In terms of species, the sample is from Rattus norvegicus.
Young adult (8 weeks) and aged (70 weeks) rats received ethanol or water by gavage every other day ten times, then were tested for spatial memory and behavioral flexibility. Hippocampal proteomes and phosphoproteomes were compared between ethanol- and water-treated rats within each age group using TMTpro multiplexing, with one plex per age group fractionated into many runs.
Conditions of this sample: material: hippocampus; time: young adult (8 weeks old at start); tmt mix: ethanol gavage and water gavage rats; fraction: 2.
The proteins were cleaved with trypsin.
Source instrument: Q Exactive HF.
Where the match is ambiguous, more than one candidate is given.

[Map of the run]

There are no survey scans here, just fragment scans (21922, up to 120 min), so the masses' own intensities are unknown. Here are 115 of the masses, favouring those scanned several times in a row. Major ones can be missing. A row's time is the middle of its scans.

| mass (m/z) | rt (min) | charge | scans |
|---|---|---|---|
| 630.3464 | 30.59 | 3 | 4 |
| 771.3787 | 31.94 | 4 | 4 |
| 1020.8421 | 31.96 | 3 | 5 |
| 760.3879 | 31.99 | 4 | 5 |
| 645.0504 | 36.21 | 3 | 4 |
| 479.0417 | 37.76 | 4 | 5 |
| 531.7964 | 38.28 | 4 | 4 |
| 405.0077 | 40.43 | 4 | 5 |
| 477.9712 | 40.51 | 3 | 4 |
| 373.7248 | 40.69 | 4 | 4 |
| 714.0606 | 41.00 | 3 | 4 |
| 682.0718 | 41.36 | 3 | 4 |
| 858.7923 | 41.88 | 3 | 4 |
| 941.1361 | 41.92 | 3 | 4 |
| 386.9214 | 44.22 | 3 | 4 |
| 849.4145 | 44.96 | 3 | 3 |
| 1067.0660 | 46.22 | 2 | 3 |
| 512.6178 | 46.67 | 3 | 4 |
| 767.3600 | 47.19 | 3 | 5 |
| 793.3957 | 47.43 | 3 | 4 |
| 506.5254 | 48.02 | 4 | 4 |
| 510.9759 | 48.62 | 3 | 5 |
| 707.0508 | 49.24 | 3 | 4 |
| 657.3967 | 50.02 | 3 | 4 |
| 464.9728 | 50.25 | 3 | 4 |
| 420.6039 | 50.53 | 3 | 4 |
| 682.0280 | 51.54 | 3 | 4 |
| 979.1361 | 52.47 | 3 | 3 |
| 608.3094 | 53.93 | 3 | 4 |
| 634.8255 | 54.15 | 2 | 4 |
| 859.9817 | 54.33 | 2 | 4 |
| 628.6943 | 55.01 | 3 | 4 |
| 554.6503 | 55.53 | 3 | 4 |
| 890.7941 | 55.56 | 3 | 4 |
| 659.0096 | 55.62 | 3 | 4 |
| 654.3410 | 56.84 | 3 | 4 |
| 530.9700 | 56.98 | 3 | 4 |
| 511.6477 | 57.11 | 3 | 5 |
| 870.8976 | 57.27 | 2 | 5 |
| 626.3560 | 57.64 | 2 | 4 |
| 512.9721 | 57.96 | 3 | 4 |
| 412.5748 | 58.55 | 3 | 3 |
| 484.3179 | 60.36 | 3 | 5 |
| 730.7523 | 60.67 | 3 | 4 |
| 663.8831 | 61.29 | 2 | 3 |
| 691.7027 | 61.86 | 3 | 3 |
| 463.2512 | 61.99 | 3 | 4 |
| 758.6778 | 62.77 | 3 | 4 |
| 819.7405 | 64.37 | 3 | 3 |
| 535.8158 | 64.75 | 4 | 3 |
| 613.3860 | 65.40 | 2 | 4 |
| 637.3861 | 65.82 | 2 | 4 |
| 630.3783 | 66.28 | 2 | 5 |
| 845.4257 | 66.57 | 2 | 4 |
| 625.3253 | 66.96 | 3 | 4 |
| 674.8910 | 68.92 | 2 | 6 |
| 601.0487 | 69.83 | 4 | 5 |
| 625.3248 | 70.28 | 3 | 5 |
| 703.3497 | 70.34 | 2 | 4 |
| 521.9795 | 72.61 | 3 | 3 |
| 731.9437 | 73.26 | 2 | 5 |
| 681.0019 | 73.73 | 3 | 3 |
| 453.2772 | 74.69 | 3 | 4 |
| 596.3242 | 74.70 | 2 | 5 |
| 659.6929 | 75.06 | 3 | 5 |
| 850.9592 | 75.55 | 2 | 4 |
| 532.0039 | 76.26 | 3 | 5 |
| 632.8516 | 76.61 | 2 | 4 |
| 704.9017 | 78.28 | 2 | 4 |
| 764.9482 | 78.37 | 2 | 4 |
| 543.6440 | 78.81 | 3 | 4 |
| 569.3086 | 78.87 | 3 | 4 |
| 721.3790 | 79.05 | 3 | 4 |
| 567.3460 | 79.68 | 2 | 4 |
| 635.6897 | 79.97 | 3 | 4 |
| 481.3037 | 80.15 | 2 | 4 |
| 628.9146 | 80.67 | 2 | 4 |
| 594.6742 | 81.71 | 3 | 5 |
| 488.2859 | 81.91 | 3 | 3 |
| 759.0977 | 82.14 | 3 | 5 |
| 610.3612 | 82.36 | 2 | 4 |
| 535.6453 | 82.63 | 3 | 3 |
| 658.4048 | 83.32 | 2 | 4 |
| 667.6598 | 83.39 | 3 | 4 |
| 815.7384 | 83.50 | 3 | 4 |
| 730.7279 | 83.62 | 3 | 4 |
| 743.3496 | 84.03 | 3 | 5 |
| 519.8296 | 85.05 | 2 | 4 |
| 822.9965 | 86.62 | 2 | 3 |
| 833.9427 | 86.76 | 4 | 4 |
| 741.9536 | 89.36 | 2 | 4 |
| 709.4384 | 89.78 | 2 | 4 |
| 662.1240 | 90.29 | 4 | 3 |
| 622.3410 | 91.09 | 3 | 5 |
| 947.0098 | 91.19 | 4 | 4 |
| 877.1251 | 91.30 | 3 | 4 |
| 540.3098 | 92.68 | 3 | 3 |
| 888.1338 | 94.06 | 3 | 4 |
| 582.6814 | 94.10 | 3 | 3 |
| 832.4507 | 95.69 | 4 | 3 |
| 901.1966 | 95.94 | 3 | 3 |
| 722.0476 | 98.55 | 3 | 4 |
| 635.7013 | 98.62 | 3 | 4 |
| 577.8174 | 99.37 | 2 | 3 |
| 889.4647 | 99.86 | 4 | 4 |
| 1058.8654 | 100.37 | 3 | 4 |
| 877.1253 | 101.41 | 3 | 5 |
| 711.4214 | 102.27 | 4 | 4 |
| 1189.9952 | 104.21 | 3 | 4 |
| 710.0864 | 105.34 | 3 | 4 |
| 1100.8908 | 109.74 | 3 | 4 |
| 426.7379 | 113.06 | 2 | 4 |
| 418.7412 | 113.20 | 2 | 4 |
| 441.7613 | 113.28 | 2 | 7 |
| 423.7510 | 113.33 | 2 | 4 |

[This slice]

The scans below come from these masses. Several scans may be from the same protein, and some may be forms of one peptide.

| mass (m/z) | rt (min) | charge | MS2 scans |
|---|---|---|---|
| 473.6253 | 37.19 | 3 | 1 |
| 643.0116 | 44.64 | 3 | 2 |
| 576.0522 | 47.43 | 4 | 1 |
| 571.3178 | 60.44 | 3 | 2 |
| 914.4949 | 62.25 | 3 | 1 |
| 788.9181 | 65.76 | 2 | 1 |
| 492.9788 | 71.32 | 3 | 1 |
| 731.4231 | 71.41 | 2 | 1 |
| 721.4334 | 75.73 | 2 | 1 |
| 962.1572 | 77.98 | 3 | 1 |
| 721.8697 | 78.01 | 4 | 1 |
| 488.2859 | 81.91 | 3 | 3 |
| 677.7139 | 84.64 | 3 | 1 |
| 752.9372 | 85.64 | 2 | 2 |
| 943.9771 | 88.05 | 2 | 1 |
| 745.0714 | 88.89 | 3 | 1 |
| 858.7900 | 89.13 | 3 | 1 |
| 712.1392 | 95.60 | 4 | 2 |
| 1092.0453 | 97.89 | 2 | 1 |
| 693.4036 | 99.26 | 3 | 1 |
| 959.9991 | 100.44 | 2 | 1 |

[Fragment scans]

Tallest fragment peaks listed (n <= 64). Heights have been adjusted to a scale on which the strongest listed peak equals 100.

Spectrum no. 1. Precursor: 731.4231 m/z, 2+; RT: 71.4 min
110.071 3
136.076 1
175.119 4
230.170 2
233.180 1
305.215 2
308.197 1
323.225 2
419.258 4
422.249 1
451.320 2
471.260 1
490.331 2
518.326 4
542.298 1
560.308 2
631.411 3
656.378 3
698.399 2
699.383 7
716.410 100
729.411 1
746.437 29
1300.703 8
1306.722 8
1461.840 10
Hits:
1. (+304.21)-NVIDPPIYAR	near certain
Protein: EGF-like repeat and discoidin I-like domain-containing protein 3 (Edil3, A6I4M7)
Fragment ions:
  136.076 imm(Y)
  175.119 y1
  305.215 cleaved tag
  308.197 int(PPI)
  419.258 b1
  471.260 int(PPIY)
  490.331 a2
  518.326 b2
  542.298 int(PPIYA)
  631.411 b3
  699.383 y6-17
  716.410 y6
  729.411 b4-17
  746.437 b4
  1461.840 p

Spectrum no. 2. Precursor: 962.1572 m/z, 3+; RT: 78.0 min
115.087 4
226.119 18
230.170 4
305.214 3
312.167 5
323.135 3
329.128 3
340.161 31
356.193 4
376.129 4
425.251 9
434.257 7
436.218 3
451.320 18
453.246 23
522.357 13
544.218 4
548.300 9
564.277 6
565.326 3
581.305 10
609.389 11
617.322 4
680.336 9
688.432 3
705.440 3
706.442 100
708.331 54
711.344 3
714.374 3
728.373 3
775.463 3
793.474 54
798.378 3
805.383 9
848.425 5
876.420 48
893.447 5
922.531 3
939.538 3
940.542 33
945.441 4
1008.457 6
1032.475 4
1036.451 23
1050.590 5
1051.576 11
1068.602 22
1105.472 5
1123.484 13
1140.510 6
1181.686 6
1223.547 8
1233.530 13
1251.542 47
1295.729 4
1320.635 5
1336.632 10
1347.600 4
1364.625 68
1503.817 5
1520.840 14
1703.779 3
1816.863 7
Hits:
1. (+304.21)-ENC(+57.02)PAC(+57.02)SQLPQNIQFSPSAK(+304.21)	near certain
Protein: NEDD8-activating enzyme E1 catalytic subunit (Uba3, Q99MI7)
Fragment ions:
  226.119 int(PQ)
  305.214 cleaved tag
  329.128 int(C(+57.02)PA)
  340.161 int(PQN)
  356.193 int(QNI)
  376.129 int(C(+57.02)SQ)
  434.257 b1
  451.320 y1
  453.246 int(LPQN)
  522.357 y2
  544.218 int(PAC(+57.02)SQ)
  548.300 b2
  581.305 int(PQNIQ)
  609.389 y3
  680.336 a3
  688.432 y4-18
  706.442 y4
  708.331 b3
  728.373 int(PQNIQF)
  775.463 y5-18
  793.474 y5
  805.383 b4
  848.425 a5
  876.420 b5
  922.531 y6-18
  940.542 y6
  1008.457 a6
  1036.451 b6
  1050.590 y7-18
  1051.576 y7-17
  1068.602 y7
  1105.472 b7-18
  1123.484 b7
  1181.686 y8
  1223.547 a8
  1233.530 b8-18
  1251.542 b8
  1295.729 y9
  1336.632 a9
  1347.600 b9-17
  1364.625 b9
  1503.817 y11-17
  1520.840 y11
  1703.779 b12
  1816.863 b13

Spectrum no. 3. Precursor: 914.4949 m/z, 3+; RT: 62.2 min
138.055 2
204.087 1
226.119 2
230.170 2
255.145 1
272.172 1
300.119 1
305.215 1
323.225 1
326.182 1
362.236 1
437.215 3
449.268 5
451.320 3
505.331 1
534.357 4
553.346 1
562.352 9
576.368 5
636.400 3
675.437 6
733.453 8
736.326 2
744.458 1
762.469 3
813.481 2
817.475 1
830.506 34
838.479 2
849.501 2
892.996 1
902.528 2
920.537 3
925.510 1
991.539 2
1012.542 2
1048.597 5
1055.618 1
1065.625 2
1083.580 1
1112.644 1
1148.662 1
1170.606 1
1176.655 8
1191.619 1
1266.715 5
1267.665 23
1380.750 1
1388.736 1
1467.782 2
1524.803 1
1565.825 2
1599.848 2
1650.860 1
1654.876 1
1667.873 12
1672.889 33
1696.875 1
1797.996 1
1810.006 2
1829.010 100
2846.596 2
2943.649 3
Hits:
1. (+304.21)-SLAVSSAQQPDSPGGPQPPGQK(+304.21)	near certain
Protein: Intracellular hyaluronan-binding protein 4 (Habp4, A1L1K8)
Fragment ions:
  300.119 int(PDS)
  305.215 cleaved tag
  437.215 int(PGGPQ)
  451.320 y1
  505.331 b2
  562.352 y2-17
  576.368 b3
  636.400 y3
  675.437 b4
  733.453 y4
  744.458 b5-18
  762.469 b5
  813.481 y5-17
  830.506 y5
  849.501 b6
  902.528 b7-18
  920.537 b7
  1048.597 b8
  1055.618 y7
  1112.644 y8
  1148.662 a9
  1176.655 b9
  1266.715 y10
  1388.736 b11
  1565.825 y13

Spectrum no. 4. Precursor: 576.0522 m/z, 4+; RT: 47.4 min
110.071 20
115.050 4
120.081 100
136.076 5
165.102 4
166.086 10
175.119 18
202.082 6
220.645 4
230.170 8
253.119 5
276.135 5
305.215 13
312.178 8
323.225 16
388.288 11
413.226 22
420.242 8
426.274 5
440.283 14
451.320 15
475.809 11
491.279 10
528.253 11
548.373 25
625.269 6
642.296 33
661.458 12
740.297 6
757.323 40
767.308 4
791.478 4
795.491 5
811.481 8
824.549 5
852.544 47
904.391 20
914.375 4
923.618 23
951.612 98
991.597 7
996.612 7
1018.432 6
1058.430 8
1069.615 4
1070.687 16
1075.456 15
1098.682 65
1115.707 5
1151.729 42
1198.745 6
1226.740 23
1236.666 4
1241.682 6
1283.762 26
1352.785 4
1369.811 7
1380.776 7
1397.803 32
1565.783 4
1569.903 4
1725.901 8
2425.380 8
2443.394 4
Hits:
1. (+304.21)-DK(+304.21)VFQGNFDNDTHR	near certain
Protein: EGF-like repeat and discoidin I-like domain-containing protein 3 (Edil3, A6I4M7)
Fragment ions:
  110.071 imm(H)
  120.081 imm(F)
  175.119 y1
  276.135 int(FQ)
  305.215 cleaved tag
  312.178 y2
  413.226 y3
  420.242 b1
  528.253 y4
  625.269 y5-17
  642.296 y5
  740.297 y6-17
  757.323 y6
  824.549 a2
  852.544 b2
  904.391 y7
  923.618 a3
  951.612 b3
  1018.432 y8
  1058.430 y9-17
  1070.687 a4
  1075.456 y9
  1098.682 b4
  1198.745 a5
  1226.740 b5
  1283.762 b6
  1369.811 a7
  1380.776 b7-17
  1397.803 b7

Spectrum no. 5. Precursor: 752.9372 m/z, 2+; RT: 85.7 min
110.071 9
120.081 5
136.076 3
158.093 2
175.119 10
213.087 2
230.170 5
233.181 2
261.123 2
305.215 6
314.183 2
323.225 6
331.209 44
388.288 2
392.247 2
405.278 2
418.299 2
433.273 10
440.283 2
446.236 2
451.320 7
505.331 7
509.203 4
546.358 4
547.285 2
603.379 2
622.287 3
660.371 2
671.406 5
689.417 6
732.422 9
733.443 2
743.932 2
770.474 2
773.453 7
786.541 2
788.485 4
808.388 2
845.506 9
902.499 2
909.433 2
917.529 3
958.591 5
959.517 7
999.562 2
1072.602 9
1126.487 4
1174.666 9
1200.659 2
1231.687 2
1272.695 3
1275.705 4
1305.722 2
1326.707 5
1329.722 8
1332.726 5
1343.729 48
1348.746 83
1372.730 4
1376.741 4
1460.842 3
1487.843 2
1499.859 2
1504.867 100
Hits:
1. (+304.21)-QLGELLTDGVR	near certain
Protein: Interferon regulatory factor 2 binding protein 1 (Irf2bp1, D4AAZ8)
Fragment ions:
  158.093 y1-17
  175.119 y1
  305.215 cleaved tag
  314.183 y3-17
  331.209 y3
  405.278 a1
  433.273 b1
  446.236 y4
  546.358 b2
  547.285 y5
  603.379 b3
  660.371 y6
  732.422 b4
  743.932 p-18^2
  773.453 y7
  845.506 b5
  902.499 y8
  958.591 b6
  959.517 y9
  1072.602 y10
  1174.666 b8
  1231.687 b9
  1504.867 p

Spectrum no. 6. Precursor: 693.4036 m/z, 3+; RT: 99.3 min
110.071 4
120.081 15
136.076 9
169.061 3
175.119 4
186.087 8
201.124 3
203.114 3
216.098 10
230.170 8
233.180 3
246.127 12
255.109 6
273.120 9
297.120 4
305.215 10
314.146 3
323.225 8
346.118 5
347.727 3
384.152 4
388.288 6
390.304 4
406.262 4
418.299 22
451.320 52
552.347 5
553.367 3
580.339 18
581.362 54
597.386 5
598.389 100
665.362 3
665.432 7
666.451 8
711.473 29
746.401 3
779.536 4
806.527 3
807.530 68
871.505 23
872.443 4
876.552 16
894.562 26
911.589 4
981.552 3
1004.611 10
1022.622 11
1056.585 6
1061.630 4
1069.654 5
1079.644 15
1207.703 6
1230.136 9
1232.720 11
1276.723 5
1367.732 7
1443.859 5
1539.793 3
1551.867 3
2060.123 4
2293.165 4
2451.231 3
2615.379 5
Hits:
1. (+304.21)-LYILSQGQC(+57.02)IFK(+304.21)	near certain
Protein: ATP-binding cassette subfamily G member 4 (Abcg4, D3ZCM3)
Fragment ions:
  120.081 imm(F)
  136.076 imm(Y)
  186.087 int(QG)
  201.124 int(LS)
  216.098 int(SQ)
  255.109 int(SQG-18)
  273.120 int(SQG)
  305.215 cleaved tag
  314.146 int(QGQ)
  346.118 int(GQC(+57.02))
  347.727 y3-17^2
  390.304 a1
  418.299 b1
  451.320 y1
  553.367 a2
  581.362 b2
  598.389 y2
  666.451 a3
  711.473 y3
  779.536 a4
  807.530 b4
  871.505 y4
  876.552 b5-18
  894.562 b5
  1004.611 b6-18
  1022.622 b6
  1056.585 y6
  1061.630 b7-18
  1079.644 b7
  1207.703 b8
  1367.732 b9

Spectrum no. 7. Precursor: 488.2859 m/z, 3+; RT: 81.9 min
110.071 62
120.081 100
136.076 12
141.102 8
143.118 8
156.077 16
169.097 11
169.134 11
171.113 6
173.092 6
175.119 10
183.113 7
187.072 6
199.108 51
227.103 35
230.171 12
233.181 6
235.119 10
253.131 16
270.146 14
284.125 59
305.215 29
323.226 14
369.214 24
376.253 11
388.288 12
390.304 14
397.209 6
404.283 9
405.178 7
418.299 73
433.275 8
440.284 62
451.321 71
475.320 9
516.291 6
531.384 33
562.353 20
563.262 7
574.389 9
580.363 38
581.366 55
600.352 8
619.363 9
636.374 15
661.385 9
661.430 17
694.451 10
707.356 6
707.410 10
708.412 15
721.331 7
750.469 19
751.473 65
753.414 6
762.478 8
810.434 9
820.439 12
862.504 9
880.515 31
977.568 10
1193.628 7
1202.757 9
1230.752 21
Hits: unknown

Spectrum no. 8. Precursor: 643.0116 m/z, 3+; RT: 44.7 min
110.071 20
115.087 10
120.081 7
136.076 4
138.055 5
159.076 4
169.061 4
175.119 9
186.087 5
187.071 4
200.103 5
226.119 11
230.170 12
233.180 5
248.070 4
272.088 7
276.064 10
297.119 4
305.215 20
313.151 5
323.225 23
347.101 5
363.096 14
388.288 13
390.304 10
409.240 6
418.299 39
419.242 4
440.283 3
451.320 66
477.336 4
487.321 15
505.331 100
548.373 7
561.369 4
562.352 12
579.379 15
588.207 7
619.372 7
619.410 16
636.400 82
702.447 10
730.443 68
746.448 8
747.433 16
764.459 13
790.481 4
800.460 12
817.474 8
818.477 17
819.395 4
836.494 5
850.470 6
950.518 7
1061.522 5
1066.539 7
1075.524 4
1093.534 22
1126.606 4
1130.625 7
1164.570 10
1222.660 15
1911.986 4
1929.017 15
Hits:
1. (+304.21)-ISPQSC(+57.02)DAQGQK(+304.21)	near certain
Protein: Calpain-7 (Capn7, Q499T5)
Fragment ions:
  159.076 int(DA-28)
  186.087 int(QG)
  187.071 int(DA)
  200.103 int(AQ)
  226.119 int(PQ)
  248.070 int(SC(+57.02))
  276.064 int(C(+57.02)D)
  305.215 cleaved tag
  313.151 int(SPQ)
  347.101 int(C(+57.02)DA)
  363.096 int(SC(+57.02)D)
  390.304 a1
  418.299 b1
  451.320 y1
  477.336 a2
  487.321 b2-18
  505.331 b2
  561.369 y2-18
  562.352 y2-17
  579.379 y2
  588.207 int(PQSC(+57.02)D)
  619.372 y3-17
  636.400 y3
  702.447 a4
  730.443 b4
  746.448 y4-18
  747.433 y4-17
  764.459 y4
  817.474 b5
  818.477 y5-17
  950.518 y6
  1093.534 y7-17

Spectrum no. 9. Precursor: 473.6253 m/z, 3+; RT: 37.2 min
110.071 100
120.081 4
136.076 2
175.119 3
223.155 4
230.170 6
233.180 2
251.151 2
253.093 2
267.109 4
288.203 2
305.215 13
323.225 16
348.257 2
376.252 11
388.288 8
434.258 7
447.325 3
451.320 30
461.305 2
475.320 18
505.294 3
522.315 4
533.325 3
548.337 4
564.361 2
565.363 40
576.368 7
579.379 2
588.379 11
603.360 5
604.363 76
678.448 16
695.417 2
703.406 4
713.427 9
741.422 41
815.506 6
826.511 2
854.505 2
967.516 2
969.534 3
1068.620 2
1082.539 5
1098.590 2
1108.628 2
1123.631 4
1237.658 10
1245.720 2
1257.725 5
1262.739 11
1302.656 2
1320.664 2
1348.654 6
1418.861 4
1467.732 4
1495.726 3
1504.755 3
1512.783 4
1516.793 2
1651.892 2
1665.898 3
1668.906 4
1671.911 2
Hits:
1. (+304.21)-AVEHINK(+304.21)	near certain
Protein: Alpha-enolase (Eno1, P04764) (or a close relative)
Fragment ions:
  110.071 imm(H)
  223.155 int(HI-28)
  251.151 int(HI)
  267.109 int(EH)
  305.215 cleaved tag
  348.257 a1
  376.252 b1
  447.325 a2
  451.320 y1
  475.320 b2
  522.315 y6^2
  548.337 y2-17
  565.363 y2
  576.368 a3
  604.363 b3
  678.448 y3
  713.427 a4
  741.422 b4
  815.506 y4
  826.511 a5
  854.505 b5
  1418.861 p

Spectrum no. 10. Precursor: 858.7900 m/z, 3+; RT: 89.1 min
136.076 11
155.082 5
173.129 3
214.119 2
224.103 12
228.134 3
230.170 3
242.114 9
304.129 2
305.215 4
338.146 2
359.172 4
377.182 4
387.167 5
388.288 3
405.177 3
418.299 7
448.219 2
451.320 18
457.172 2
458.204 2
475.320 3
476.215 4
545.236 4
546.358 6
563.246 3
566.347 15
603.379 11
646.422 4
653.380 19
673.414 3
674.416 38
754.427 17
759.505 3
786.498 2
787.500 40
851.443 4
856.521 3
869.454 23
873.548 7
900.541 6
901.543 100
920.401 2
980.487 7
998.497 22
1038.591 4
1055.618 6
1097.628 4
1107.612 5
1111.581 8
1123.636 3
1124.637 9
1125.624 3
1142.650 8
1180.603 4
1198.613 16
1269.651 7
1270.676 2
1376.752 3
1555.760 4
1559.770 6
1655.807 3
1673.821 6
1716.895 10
Hits:
1. (+304.21)-LGAGALNPGSYASLEDTSDK(+304.21)	near certain
Protein: CLIP-associating protein 2 (Clasp2, Q99JD4)
Fragment ions:
  136.076 imm(Y)
  155.082 int(PG)
  224.103 int(PGS-18)
  228.134 int(LN)
  242.114 int(PGS)
  305.215 cleaved tag
  405.177 int(PGSY)
  418.299 b1
  451.320 y1
  475.320 b2
  476.215 int(PGSYA)
  546.358 b3
  563.246 int(PGSYAS)
  566.347 y2
  603.379 b4
  646.422 a5
  653.380 y3
  674.416 b5
  754.427 y4
  759.505 a6
  787.500 b6
  851.443 y5-18
  869.454 y5
  873.548 a7
  901.543 b7
  980.487 y6-18
  998.497 y6
  1038.591 b9-17
  1055.618 b9
  1111.581 y7
  1124.637 b10-18
  1125.624 b10-17
  1142.650 b10
  1180.603 y8-18
  1198.613 y8
  1269.651 y9
  1376.752 b12
  1655.807 y13-18
  1673.821 y13

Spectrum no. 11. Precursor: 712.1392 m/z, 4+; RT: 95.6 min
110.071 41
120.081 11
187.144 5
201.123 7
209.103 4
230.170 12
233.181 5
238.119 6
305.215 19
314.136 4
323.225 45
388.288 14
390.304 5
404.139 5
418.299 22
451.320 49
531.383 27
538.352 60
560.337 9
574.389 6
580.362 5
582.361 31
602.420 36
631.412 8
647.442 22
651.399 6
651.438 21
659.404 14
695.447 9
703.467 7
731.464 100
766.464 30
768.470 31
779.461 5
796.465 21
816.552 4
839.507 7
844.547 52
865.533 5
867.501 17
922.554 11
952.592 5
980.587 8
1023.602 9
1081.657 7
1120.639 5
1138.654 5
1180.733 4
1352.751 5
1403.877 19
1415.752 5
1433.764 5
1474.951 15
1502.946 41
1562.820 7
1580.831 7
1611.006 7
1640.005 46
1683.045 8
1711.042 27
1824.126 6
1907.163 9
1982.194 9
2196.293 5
Hits:
1. TLK(+304.21)PGTMSPESFLEEAQIMK(+304.21)	very likely
Protein: Tyrosine-protein kinase Fyn (Fyn, Q62844)
Fragment ions:
  120.081 imm(F)
  187.144 a2
  305.215 cleaved tag
  451.320 y1
  582.361 y2
  647.442 b3
  695.447 y3
  1120.639 b8
  1415.752 b11-18
  1433.764 b11
  1562.820 b12-18
  1580.831 b12

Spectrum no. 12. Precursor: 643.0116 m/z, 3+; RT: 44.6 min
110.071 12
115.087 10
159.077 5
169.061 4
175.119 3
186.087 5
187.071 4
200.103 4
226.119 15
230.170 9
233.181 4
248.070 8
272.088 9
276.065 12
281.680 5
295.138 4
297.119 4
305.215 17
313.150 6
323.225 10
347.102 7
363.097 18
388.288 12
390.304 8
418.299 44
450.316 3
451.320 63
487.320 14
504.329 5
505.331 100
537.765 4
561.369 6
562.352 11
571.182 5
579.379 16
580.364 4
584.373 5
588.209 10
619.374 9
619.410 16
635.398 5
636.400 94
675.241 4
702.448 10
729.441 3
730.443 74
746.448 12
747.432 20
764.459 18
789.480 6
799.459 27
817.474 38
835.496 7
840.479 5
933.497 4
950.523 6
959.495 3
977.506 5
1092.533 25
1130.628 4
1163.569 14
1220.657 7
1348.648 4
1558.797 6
The same precursor as scan 8 and at about the same time. The peaks in common include that scan's b2, b4, b5, y1, y2, y3, y4 and y6.
Hits:
1. (+304.21)-ISPQSC(+57.02)DAQGQK(+304.21)	near certain
Protein: Calpain-7 (Capn7, Q499T5)
Fragment ions:
  159.077 int(DA-28)
  186.087 int(QG)
  187.071 int(DA)
  200.103 int(AQ)
  226.119 int(PQ)
  248.070 int(SC(+57.02))
  276.065 int(C(+57.02)D)
  281.680 y2-17^2
  295.138 int(SPQ-18)
  305.215 cleaved tag
  313.150 int(SPQ)
  347.102 int(C(+57.02)DA)
  363.097 int(SC(+57.02)D)
  390.304 a1
  418.299 b1
  451.320 y1
  487.320 b2-18
  505.331 b2
  561.369 y2-18
  562.352 y2-17
  579.379 y2
  584.373 b3-18
  588.209 int(PQSC(+57.02)D)
  619.374 y3-17
  636.400 y3
  702.448 a4
  730.443 b4
  746.448 y4-18
  747.432 y4-17
  764.459 y4
  789.480 a5
  799.459 b5-18
  817.474 b5
  835.496 y5
  933.497 y6-17
  950.523 y6
  959.495 b6-18
  977.506 b6
  1092.533 b7
  1163.569 b8
  1348.648 b10

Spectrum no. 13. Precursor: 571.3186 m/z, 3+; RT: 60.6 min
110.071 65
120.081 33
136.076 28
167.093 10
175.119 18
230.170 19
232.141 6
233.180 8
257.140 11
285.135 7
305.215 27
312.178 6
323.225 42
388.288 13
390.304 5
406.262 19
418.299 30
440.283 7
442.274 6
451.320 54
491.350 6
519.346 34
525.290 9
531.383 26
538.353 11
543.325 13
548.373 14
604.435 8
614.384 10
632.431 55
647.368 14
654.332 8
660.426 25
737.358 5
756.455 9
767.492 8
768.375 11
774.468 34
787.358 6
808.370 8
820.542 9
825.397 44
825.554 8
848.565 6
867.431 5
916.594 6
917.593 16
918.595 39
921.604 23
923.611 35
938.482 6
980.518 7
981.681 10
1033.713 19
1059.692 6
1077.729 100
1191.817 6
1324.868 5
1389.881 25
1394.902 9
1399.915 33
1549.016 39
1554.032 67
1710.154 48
Hits:
1. (+304.21)-LLENLGNENVHR	near certain
Protein: Importin subunit beta-1 (Kpnb1, P52296)
Fragment ions:
  110.071 imm(H)
  175.119 y1
  305.215 cleaved tag
  312.178 y2
  390.304 a1
  418.299 b1
  525.290 y4
  531.383 b2
  632.431 a3
  654.332 y5
  660.426 b3
  756.455 b4-18
  768.375 y6
  774.468 b4
  808.370 y7-17
  825.397 y7
  938.482 y8

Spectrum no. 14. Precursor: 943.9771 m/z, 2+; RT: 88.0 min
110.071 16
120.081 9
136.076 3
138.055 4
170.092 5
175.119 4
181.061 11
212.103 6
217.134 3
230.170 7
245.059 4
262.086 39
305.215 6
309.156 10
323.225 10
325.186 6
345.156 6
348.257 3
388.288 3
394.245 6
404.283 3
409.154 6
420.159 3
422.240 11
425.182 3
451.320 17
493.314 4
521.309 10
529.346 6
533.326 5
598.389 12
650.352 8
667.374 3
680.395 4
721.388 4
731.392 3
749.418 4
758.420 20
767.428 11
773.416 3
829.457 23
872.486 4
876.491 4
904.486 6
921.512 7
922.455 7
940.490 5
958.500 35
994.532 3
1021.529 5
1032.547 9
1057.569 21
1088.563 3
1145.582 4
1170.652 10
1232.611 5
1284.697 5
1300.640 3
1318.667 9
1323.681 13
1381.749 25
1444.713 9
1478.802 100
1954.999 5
Hits:
1. NM(+15.99)FPPNLVEAC(+57.02)FK(+304.21)	near certain
Protein: Excitatory amino acid transporter 1 (Slc1a3, P24942) (or a close relative)
Fragment ions:
  120.081 imm(F)
  212.103 int(PN)
  245.059 b2-17
  262.086 b2
  305.215 cleaved tag
  309.156 int(PPN)
  325.186 int(PNL)
  345.156 b3-64
  409.154 b3
  422.240 int(PPNL)
  451.320 y1
  521.309 int(PPNLV)
  598.389 y2
  650.352 int(PPNLVE)
  731.392 y10-17^2
  758.420 y3
  829.457 y4
  940.490 y5-18
  958.500 y5
  1057.569 y6
  1170.652 y7
  1284.697 y8
  1381.749 y9
  1478.802 y10

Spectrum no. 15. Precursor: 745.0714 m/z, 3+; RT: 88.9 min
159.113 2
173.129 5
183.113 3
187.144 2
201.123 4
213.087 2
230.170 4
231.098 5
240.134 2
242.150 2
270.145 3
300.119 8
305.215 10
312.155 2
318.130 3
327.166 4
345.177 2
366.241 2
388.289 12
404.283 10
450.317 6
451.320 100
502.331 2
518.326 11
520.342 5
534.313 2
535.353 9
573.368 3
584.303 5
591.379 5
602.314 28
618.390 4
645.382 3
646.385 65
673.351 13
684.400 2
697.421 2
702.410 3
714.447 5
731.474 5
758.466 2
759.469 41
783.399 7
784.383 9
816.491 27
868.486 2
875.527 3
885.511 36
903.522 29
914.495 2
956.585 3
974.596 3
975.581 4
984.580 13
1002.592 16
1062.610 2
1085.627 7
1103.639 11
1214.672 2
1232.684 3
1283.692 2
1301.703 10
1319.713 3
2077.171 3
Hits:
1. (+304.21)-VNQIGSVTESLQAC(+47.98)K(+304.21)	toss-up
2. (+304.21)-VNQIGSVTESIQAC(+47.98)K(+304.21)	long shot
Protein: Alpha-enolase (Eno1, P04764) (or a close relative)
Fragment ions for the leading candidate:
  173.129 int(VT-28)
  183.113 int(VT-18)
  201.123 int(VT)
  213.087 int(TE-18)
  231.098 int(TE)
  242.150 int(QI)
  300.119 int(TES-18)
  305.215 cleaved tag
  318.130 int(TES)
  345.177 int(GSVT)
  404.283 b1
  451.320 y1
  518.326 b2
  584.303 y2-18
  602.314 y2
  618.390 a3
  646.385 b3
  673.351 y3
  731.474 a4
  759.469 b4
  783.399 y4-18
  784.383 y4-17
  816.491 b5
  875.527 a6
  885.511 b6-18
  903.522 b6
  914.495 y5
  974.596 a7
  984.580 b7-18
  1002.592 b7
  1085.627 b8-18
  1103.639 b8
  1214.672 b9-18
  1232.684 b9
  1301.703 b10-18
  1319.713 b10

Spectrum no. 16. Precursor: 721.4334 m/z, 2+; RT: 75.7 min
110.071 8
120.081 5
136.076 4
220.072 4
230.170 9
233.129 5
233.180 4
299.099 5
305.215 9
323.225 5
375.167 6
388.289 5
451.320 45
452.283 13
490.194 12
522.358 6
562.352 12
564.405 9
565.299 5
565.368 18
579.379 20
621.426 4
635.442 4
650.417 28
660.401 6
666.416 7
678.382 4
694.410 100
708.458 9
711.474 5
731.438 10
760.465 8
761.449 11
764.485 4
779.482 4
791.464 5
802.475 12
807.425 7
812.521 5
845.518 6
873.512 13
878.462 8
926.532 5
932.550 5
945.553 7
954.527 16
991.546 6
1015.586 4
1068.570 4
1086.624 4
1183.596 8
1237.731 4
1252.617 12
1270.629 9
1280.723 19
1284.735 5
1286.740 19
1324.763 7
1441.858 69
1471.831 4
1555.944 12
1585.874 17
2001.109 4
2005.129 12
Hits:
1. (+304.21)-MEIEAIK(+304.21)	toss-up
2. (+304.21)-EMLEALK(+304.21)	long shot
Protein: 60S ribosomal protein L7a (AABR07003273.1, A0A0G2K6A5), if the peptide is right
Fragment ions for the leading candidate:
  305.215 cleaved tag
  451.320 y1
  564.405 y2
  565.299 b2
  635.442 y3
  678.382 b3
  764.485 y4
  807.425 b4
  878.462 b5
  991.546 b6
  1441.858 p

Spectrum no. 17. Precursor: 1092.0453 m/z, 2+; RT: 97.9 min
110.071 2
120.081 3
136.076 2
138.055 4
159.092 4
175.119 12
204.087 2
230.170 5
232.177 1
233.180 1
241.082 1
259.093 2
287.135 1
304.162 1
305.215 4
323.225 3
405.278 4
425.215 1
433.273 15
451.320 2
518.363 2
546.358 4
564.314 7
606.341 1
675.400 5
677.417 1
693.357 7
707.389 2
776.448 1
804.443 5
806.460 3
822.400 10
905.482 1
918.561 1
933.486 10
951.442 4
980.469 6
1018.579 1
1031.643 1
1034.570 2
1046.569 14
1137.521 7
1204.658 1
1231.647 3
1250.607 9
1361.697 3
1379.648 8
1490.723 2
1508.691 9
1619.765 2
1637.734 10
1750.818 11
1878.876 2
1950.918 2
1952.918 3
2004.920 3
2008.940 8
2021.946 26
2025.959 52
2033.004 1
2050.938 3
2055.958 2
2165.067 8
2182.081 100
Hits:
1. (+304.21)-QIEEELWEEEFIER	near certain
Protein: Polyadenylate-binding protein-interacting protein 2 (Paip2, Q6AXZ0)
Fragment ions:
  120.081 imm(F)
  159.092 imm(W)
  175.119 y1
  241.082 int(EE-18)
  259.093 int(EE)
  287.135 y2-17
  304.162 y2
  305.215 cleaved tag
  405.278 a1
  433.273 b1
  518.363 a2
  546.358 b2
  564.314 y4
  675.400 b3
  693.357 y5
  776.448 a4
  804.443 b4
  822.400 y6
  933.486 b5
  951.442 y7
  1018.579 a6
  1046.569 b6
  1137.521 y8
  1250.607 y9
  1361.697 b8
  1379.648 y10
  1490.723 b9
  1508.691 y11
  1619.765 b10
  1637.734 y12
  1750.818 y13

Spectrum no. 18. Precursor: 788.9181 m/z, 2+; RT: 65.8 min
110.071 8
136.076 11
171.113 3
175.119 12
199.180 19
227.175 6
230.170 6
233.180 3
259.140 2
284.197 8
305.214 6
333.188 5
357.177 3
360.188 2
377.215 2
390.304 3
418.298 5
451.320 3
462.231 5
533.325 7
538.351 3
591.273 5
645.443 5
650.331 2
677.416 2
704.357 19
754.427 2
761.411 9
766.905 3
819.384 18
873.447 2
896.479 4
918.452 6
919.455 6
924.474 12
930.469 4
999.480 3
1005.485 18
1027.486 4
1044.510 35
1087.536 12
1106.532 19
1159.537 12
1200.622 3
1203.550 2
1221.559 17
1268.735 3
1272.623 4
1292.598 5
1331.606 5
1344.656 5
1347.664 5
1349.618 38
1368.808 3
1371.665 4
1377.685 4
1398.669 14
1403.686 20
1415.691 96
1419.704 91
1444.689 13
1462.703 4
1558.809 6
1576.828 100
Hits:
1. (+304.21)-LDNGGYYITTR	near certain
Protein: Tyrosine-protein kinase Fyn (Fyn, Q62844) (or a close relative)
Fragment ions:
  136.076 imm(Y)
  175.119 y1
  259.140 y2-17
  305.214 cleaved tag
  360.188 y3-17
  377.215 y3
  390.304 a1
  418.298 b1
  533.325 b2
  761.411 b5
  873.447 y7
  896.479 a6
  924.474 b6
  930.469 y8
  1027.486 y9-17
  1044.510 y9
  1087.536 b7
  1159.537 y10
  1200.622 b8
  1576.828 p

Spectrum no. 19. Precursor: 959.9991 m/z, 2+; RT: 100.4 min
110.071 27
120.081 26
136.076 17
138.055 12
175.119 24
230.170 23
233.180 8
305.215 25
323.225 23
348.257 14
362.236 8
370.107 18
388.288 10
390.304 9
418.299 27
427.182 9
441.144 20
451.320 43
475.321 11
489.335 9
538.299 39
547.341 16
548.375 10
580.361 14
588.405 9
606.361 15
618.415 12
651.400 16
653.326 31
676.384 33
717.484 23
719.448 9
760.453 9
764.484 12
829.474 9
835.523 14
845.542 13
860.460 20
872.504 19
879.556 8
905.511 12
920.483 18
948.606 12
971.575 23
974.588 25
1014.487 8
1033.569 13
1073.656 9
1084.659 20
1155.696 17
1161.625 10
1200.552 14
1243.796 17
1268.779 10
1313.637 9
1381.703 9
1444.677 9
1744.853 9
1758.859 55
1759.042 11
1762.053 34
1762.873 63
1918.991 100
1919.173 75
Hits:
1. (+304.21)-GLMLGEFVDDYTVR	near certain
Protein: Proteasome (Prosome, macropain) 26S subunit, non-ATPase, 14 (Psmd14, A0A0G2JZJ1)
Fragment ions:
  120.081 imm(F)
  136.076 imm(Y)
  175.119 y1
  305.215 cleaved tag
  362.236 b1
  475.321 b2
  538.299 y4
  606.361 b3
  653.326 y5
  719.448 b4
  905.511 b6
  1014.487 y8
  1200.552 y10
  1313.637 y11
  1381.703 b10
  1444.677 y12
  1918.991 p

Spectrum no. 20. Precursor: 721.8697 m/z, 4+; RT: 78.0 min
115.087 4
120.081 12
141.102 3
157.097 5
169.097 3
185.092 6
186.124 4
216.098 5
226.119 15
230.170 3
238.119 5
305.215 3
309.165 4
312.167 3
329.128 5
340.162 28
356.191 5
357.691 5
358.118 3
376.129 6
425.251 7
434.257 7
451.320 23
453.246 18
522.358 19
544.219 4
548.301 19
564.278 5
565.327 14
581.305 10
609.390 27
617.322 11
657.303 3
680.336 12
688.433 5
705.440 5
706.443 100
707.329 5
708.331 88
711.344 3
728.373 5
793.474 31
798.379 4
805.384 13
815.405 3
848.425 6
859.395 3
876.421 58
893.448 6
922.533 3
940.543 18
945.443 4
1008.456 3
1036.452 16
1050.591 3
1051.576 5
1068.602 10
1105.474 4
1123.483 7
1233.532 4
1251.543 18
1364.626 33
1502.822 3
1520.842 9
The same neutral mass as scan 2, at another charge and at about the same time. Recurring here: scan 2's y1, y2, y3, y4, y5, y6, y7 and y11.
Hits:
1. (+304.21)-ENC(+57.02)PAC(+57.02)SQLPQNIQFSPSAK(+304.21)	near certain
Protein: NEDD8-activating enzyme E1 catalytic subunit (Uba3, Q99MI7)
Fragment ions:
  120.081 imm(F)
  141.102 int(PA-28)
  157.097 int(SP-28)
  169.097 int(PA)
  185.092 int(SP)
  216.098 int(SQ)
  226.119 int(PQ)
  305.215 cleaved tag
  329.128 int(C(+57.02)PA)
  340.162 int(PQN)
  356.191 int(QNI)
  358.118 int(C(+57.02)SQ-18)
  376.129 int(C(+57.02)SQ)
  434.257 b1
  451.320 y1
  453.246 int(LPQN)
  522.358 y2
  544.219 int(PAC(+57.02)SQ)
  548.301 b2
  581.305 int(PQNIQ)
  609.390 y3
  657.303 int(PAC(+57.02)SQL)
  680.336 a3
  688.433 y4-18
  706.443 y4
  708.331 b3
  728.373 int(PQNIQF)
  793.474 y5
  805.384 b4
  848.425 a5
  859.395 b5-17
  876.421 b5
  922.533 y6-18
  940.543 y6
  1008.456 a6
  1036.452 b6
  1050.591 y7-18
  1051.576 y7-17
  1068.602 y7
  1105.474 b7-18
  1123.483 b7
  1233.532 b8-18
  1251.543 b8
  1364.626 b9
  1502.822 y11-18
  1520.842 y11

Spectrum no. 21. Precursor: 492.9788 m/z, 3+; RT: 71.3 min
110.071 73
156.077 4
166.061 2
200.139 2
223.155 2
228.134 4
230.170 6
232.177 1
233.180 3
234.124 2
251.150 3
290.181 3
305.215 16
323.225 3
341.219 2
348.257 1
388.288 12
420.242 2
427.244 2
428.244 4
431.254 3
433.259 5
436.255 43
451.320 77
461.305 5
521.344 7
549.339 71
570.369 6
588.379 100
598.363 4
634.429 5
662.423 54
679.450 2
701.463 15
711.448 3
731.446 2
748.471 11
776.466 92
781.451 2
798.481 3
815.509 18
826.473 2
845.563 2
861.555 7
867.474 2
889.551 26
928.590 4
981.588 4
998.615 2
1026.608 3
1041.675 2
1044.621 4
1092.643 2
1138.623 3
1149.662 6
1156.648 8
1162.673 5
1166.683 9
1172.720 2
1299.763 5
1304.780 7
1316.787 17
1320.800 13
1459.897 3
Hits:
1. (+304.21)-MLLNLHK(+304.21)	near certain
Protein: Proteasome (Prosome, macropain) 26S subunit, non-ATPase, 14 (Psmd14, A0A0G2JZJ1)
Fragment ions:
  110.071 imm(H)
  200.139 int(LN-28)
  223.155 int(LH-28)
  228.134 int(LN)
  251.150 int(LH)
  305.215 cleaved tag
  341.219 int(LLN)
  436.255 b1
  451.320 y1
  521.344 y6^2
  549.339 b2
  570.369 y2-18
  588.379 y2
  634.429 a3
  662.423 b3
  701.463 y3
  748.471 a4
  776.466 b4
  798.481 y4-17
  815.509 y4
  861.555 a5
  889.551 b5
  928.590 y5
  998.615 a6
  1026.608 b6
  1041.675 y6

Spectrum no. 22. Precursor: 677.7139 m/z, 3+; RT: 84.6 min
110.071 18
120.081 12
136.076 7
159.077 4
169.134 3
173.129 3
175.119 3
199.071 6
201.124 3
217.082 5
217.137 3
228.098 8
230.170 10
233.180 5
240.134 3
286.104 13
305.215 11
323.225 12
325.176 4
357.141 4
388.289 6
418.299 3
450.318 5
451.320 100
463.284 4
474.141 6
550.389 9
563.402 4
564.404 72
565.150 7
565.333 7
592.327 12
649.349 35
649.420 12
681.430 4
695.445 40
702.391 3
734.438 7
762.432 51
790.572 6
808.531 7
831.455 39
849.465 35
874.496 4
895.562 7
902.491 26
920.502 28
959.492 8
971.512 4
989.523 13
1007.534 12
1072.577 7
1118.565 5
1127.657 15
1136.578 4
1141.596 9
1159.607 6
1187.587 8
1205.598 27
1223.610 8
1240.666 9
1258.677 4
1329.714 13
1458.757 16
Hits:
1. (+304.21)-GTEGLSASESLMLK(+304.21)	near certain
Protein: RCR-type E3 ubiquitin transferase (Mycbp2, A0A8I6A2N3)
Fragment ions:
  159.077 int(SA)
  173.129 int(LS-28)
  199.071 int(SE-18)
  201.124 int(LS)
  217.082 int(SE)
  305.215 cleaved tag
  451.320 y1
  463.284 b2
  564.404 y2
  592.327 b3
  649.349 b4
  695.445 y3
  734.438 a5
  762.432 b5
  808.531 y4
  831.455 b6-18
  849.465 b6
  895.562 y5
  902.491 b7-18
  920.502 b7
  989.523 b8-18
  1007.534 b8
  1118.565 b9-18
  1136.578 b9
  1205.598 b10-18
  1223.610 b10

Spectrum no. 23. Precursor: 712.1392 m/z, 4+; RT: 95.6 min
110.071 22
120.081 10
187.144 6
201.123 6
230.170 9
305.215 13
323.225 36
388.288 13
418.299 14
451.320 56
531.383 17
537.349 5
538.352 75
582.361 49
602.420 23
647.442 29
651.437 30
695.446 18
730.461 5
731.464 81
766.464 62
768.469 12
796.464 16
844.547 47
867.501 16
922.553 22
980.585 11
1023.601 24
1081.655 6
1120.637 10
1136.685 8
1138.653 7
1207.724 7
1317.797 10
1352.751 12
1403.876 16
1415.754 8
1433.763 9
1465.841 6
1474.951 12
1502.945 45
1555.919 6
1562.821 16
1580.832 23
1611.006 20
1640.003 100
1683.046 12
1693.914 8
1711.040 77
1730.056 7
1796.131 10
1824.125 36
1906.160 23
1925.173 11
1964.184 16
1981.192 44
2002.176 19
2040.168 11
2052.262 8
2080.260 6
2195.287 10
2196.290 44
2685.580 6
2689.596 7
Same precursor as scan 11 and at about the same time. Recurring here: that scan's b3, b8, b11, b12, y1, y2 and y3.
Hits:
1. TLK(+304.21)PGTMSPESFLEEAQIMK(+304.21)	very likely
Protein: Tyrosine-protein kinase Fyn (Fyn, Q62844)
Fragment ions:
  120.081 imm(F)
  187.144 a2
  305.215 cleaved tag
  451.320 y1
  582.361 y2
  647.442 b3
  695.446 y3
  1120.637 b8
  1415.754 b11-18
  1433.763 b11
  1562.821 b12-18
  1580.832 b12
  1693.914 b13

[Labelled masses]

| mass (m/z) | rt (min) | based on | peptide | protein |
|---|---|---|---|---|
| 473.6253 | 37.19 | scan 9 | (+304.21)-AVEHINK(+304.21) | Eno1 (or a close relative) |
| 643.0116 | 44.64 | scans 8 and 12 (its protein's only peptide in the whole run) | (+304.21)-ISPQSC(+57.02)DAQGQK(+304.21) | Capn7 (rests on one peptide) |
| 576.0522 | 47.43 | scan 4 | (+304.21)-DK(+304.21)VFQGNFDNDTHR | Edil3 |
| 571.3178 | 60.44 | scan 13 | (+304.21)-LLENLGNENVHR | Kpnb1 |
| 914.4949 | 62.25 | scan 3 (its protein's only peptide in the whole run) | (+304.21)-SLAVSSAQQPDSPGGPQPPGQK(+304.21) | Habp4 (rests on one peptide) |
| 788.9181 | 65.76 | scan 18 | (+304.21)-LDNGGYYITTR | Fyn (or a close relative) |
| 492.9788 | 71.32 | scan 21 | (+304.21)-MLLNLHK(+304.21) | Psmd14 |
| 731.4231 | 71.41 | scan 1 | (+304.21)-NVIDPPIYAR | Edil3 |
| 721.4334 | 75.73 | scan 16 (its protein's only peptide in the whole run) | (+304.21)-MEIEAIK(+304.21) (uncertain) | 60S ribosomal protein L7a (A0A0G2K6A5), if the peptide is right (rests on one peptide) |
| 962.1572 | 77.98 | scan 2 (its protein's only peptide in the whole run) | (+304.21)-ENC(+57.02)PAC(+57.02)SQLPQNIQFSPSAK(+304.21) | Uba3 (rests on one peptide) |
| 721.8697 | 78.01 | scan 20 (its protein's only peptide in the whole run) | (+304.21)-ENC(+57.02)PAC(+57.02)SQLPQNIQFSPSAK(+304.21) | Uba3 (rests on one peptide) |
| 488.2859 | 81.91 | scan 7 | unassigned | - |
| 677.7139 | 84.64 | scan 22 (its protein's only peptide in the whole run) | (+304.21)-GTEGLSASESLMLK(+304.21) | Mycbp2 (rests on one peptide) |
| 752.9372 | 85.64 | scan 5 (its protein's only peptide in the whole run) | (+304.21)-QLGELLTDGVR | Irf2bp1 (rests on one peptide) |
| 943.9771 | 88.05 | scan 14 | NM(+15.99)FPPNLVEAC(+57.02)FK(+304.21) | Slc1a3 (or a close relative) |
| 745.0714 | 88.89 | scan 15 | (+304.21)-VNQIGSVTESLQAC(+47.98)K(+304.21) (I or L uncertain) | Eno1 (or a close relative) |
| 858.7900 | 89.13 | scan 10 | (+304.21)-LGAGALNPGSYASLEDTSDK(+304.21) | Clasp2 |
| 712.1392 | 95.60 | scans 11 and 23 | TLK(+304.21)PGTMSPESFLEEAQIMK(+304.21) | Fyn |
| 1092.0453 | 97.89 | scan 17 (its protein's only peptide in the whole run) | (+304.21)-QIEEELWEEEFIER | Paip2 (rests on one peptide) |
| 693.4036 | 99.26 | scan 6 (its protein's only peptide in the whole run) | (+304.21)-LYILSQGQC(+57.02)IFK(+304.21) | Abcg4 (rests on one peptide) |
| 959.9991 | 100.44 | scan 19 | (+304.21)-GLMLGEFVDDYTVR | Psmd14 |

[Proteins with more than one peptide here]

- Scans 1 and 4: 2 peptides of EGF-like repeat and discoidin I-like domain-containing protein 3 (Edil3, A6I4M7). These scans cover residues 429-442 and 444-453 of its 479 residues.
- Scans 9 and 15: 2 peptides of Alpha-enolase (Eno1, P04764). These scans cover residues 65-71 and 344-358 of its 434 residues. Each could also come from a close relative.
- Scans 11, 18 and 23: 2 peptides of Tyrosine-protein kinase Fyn (Fyn, Q62844). These scans cover residues 208-218 and 300-319 of its 537 residues. 1 of the peptides could also come from a close relative.
- Scans 19 and 21: 2 peptides of Proteasome (Prosome, macropain) 26S subunit, non-ATPase, 14 (Psmd14, A0A0G2JZJ1). These scans cover residues 55-68 and 216-222 of its 310 residues.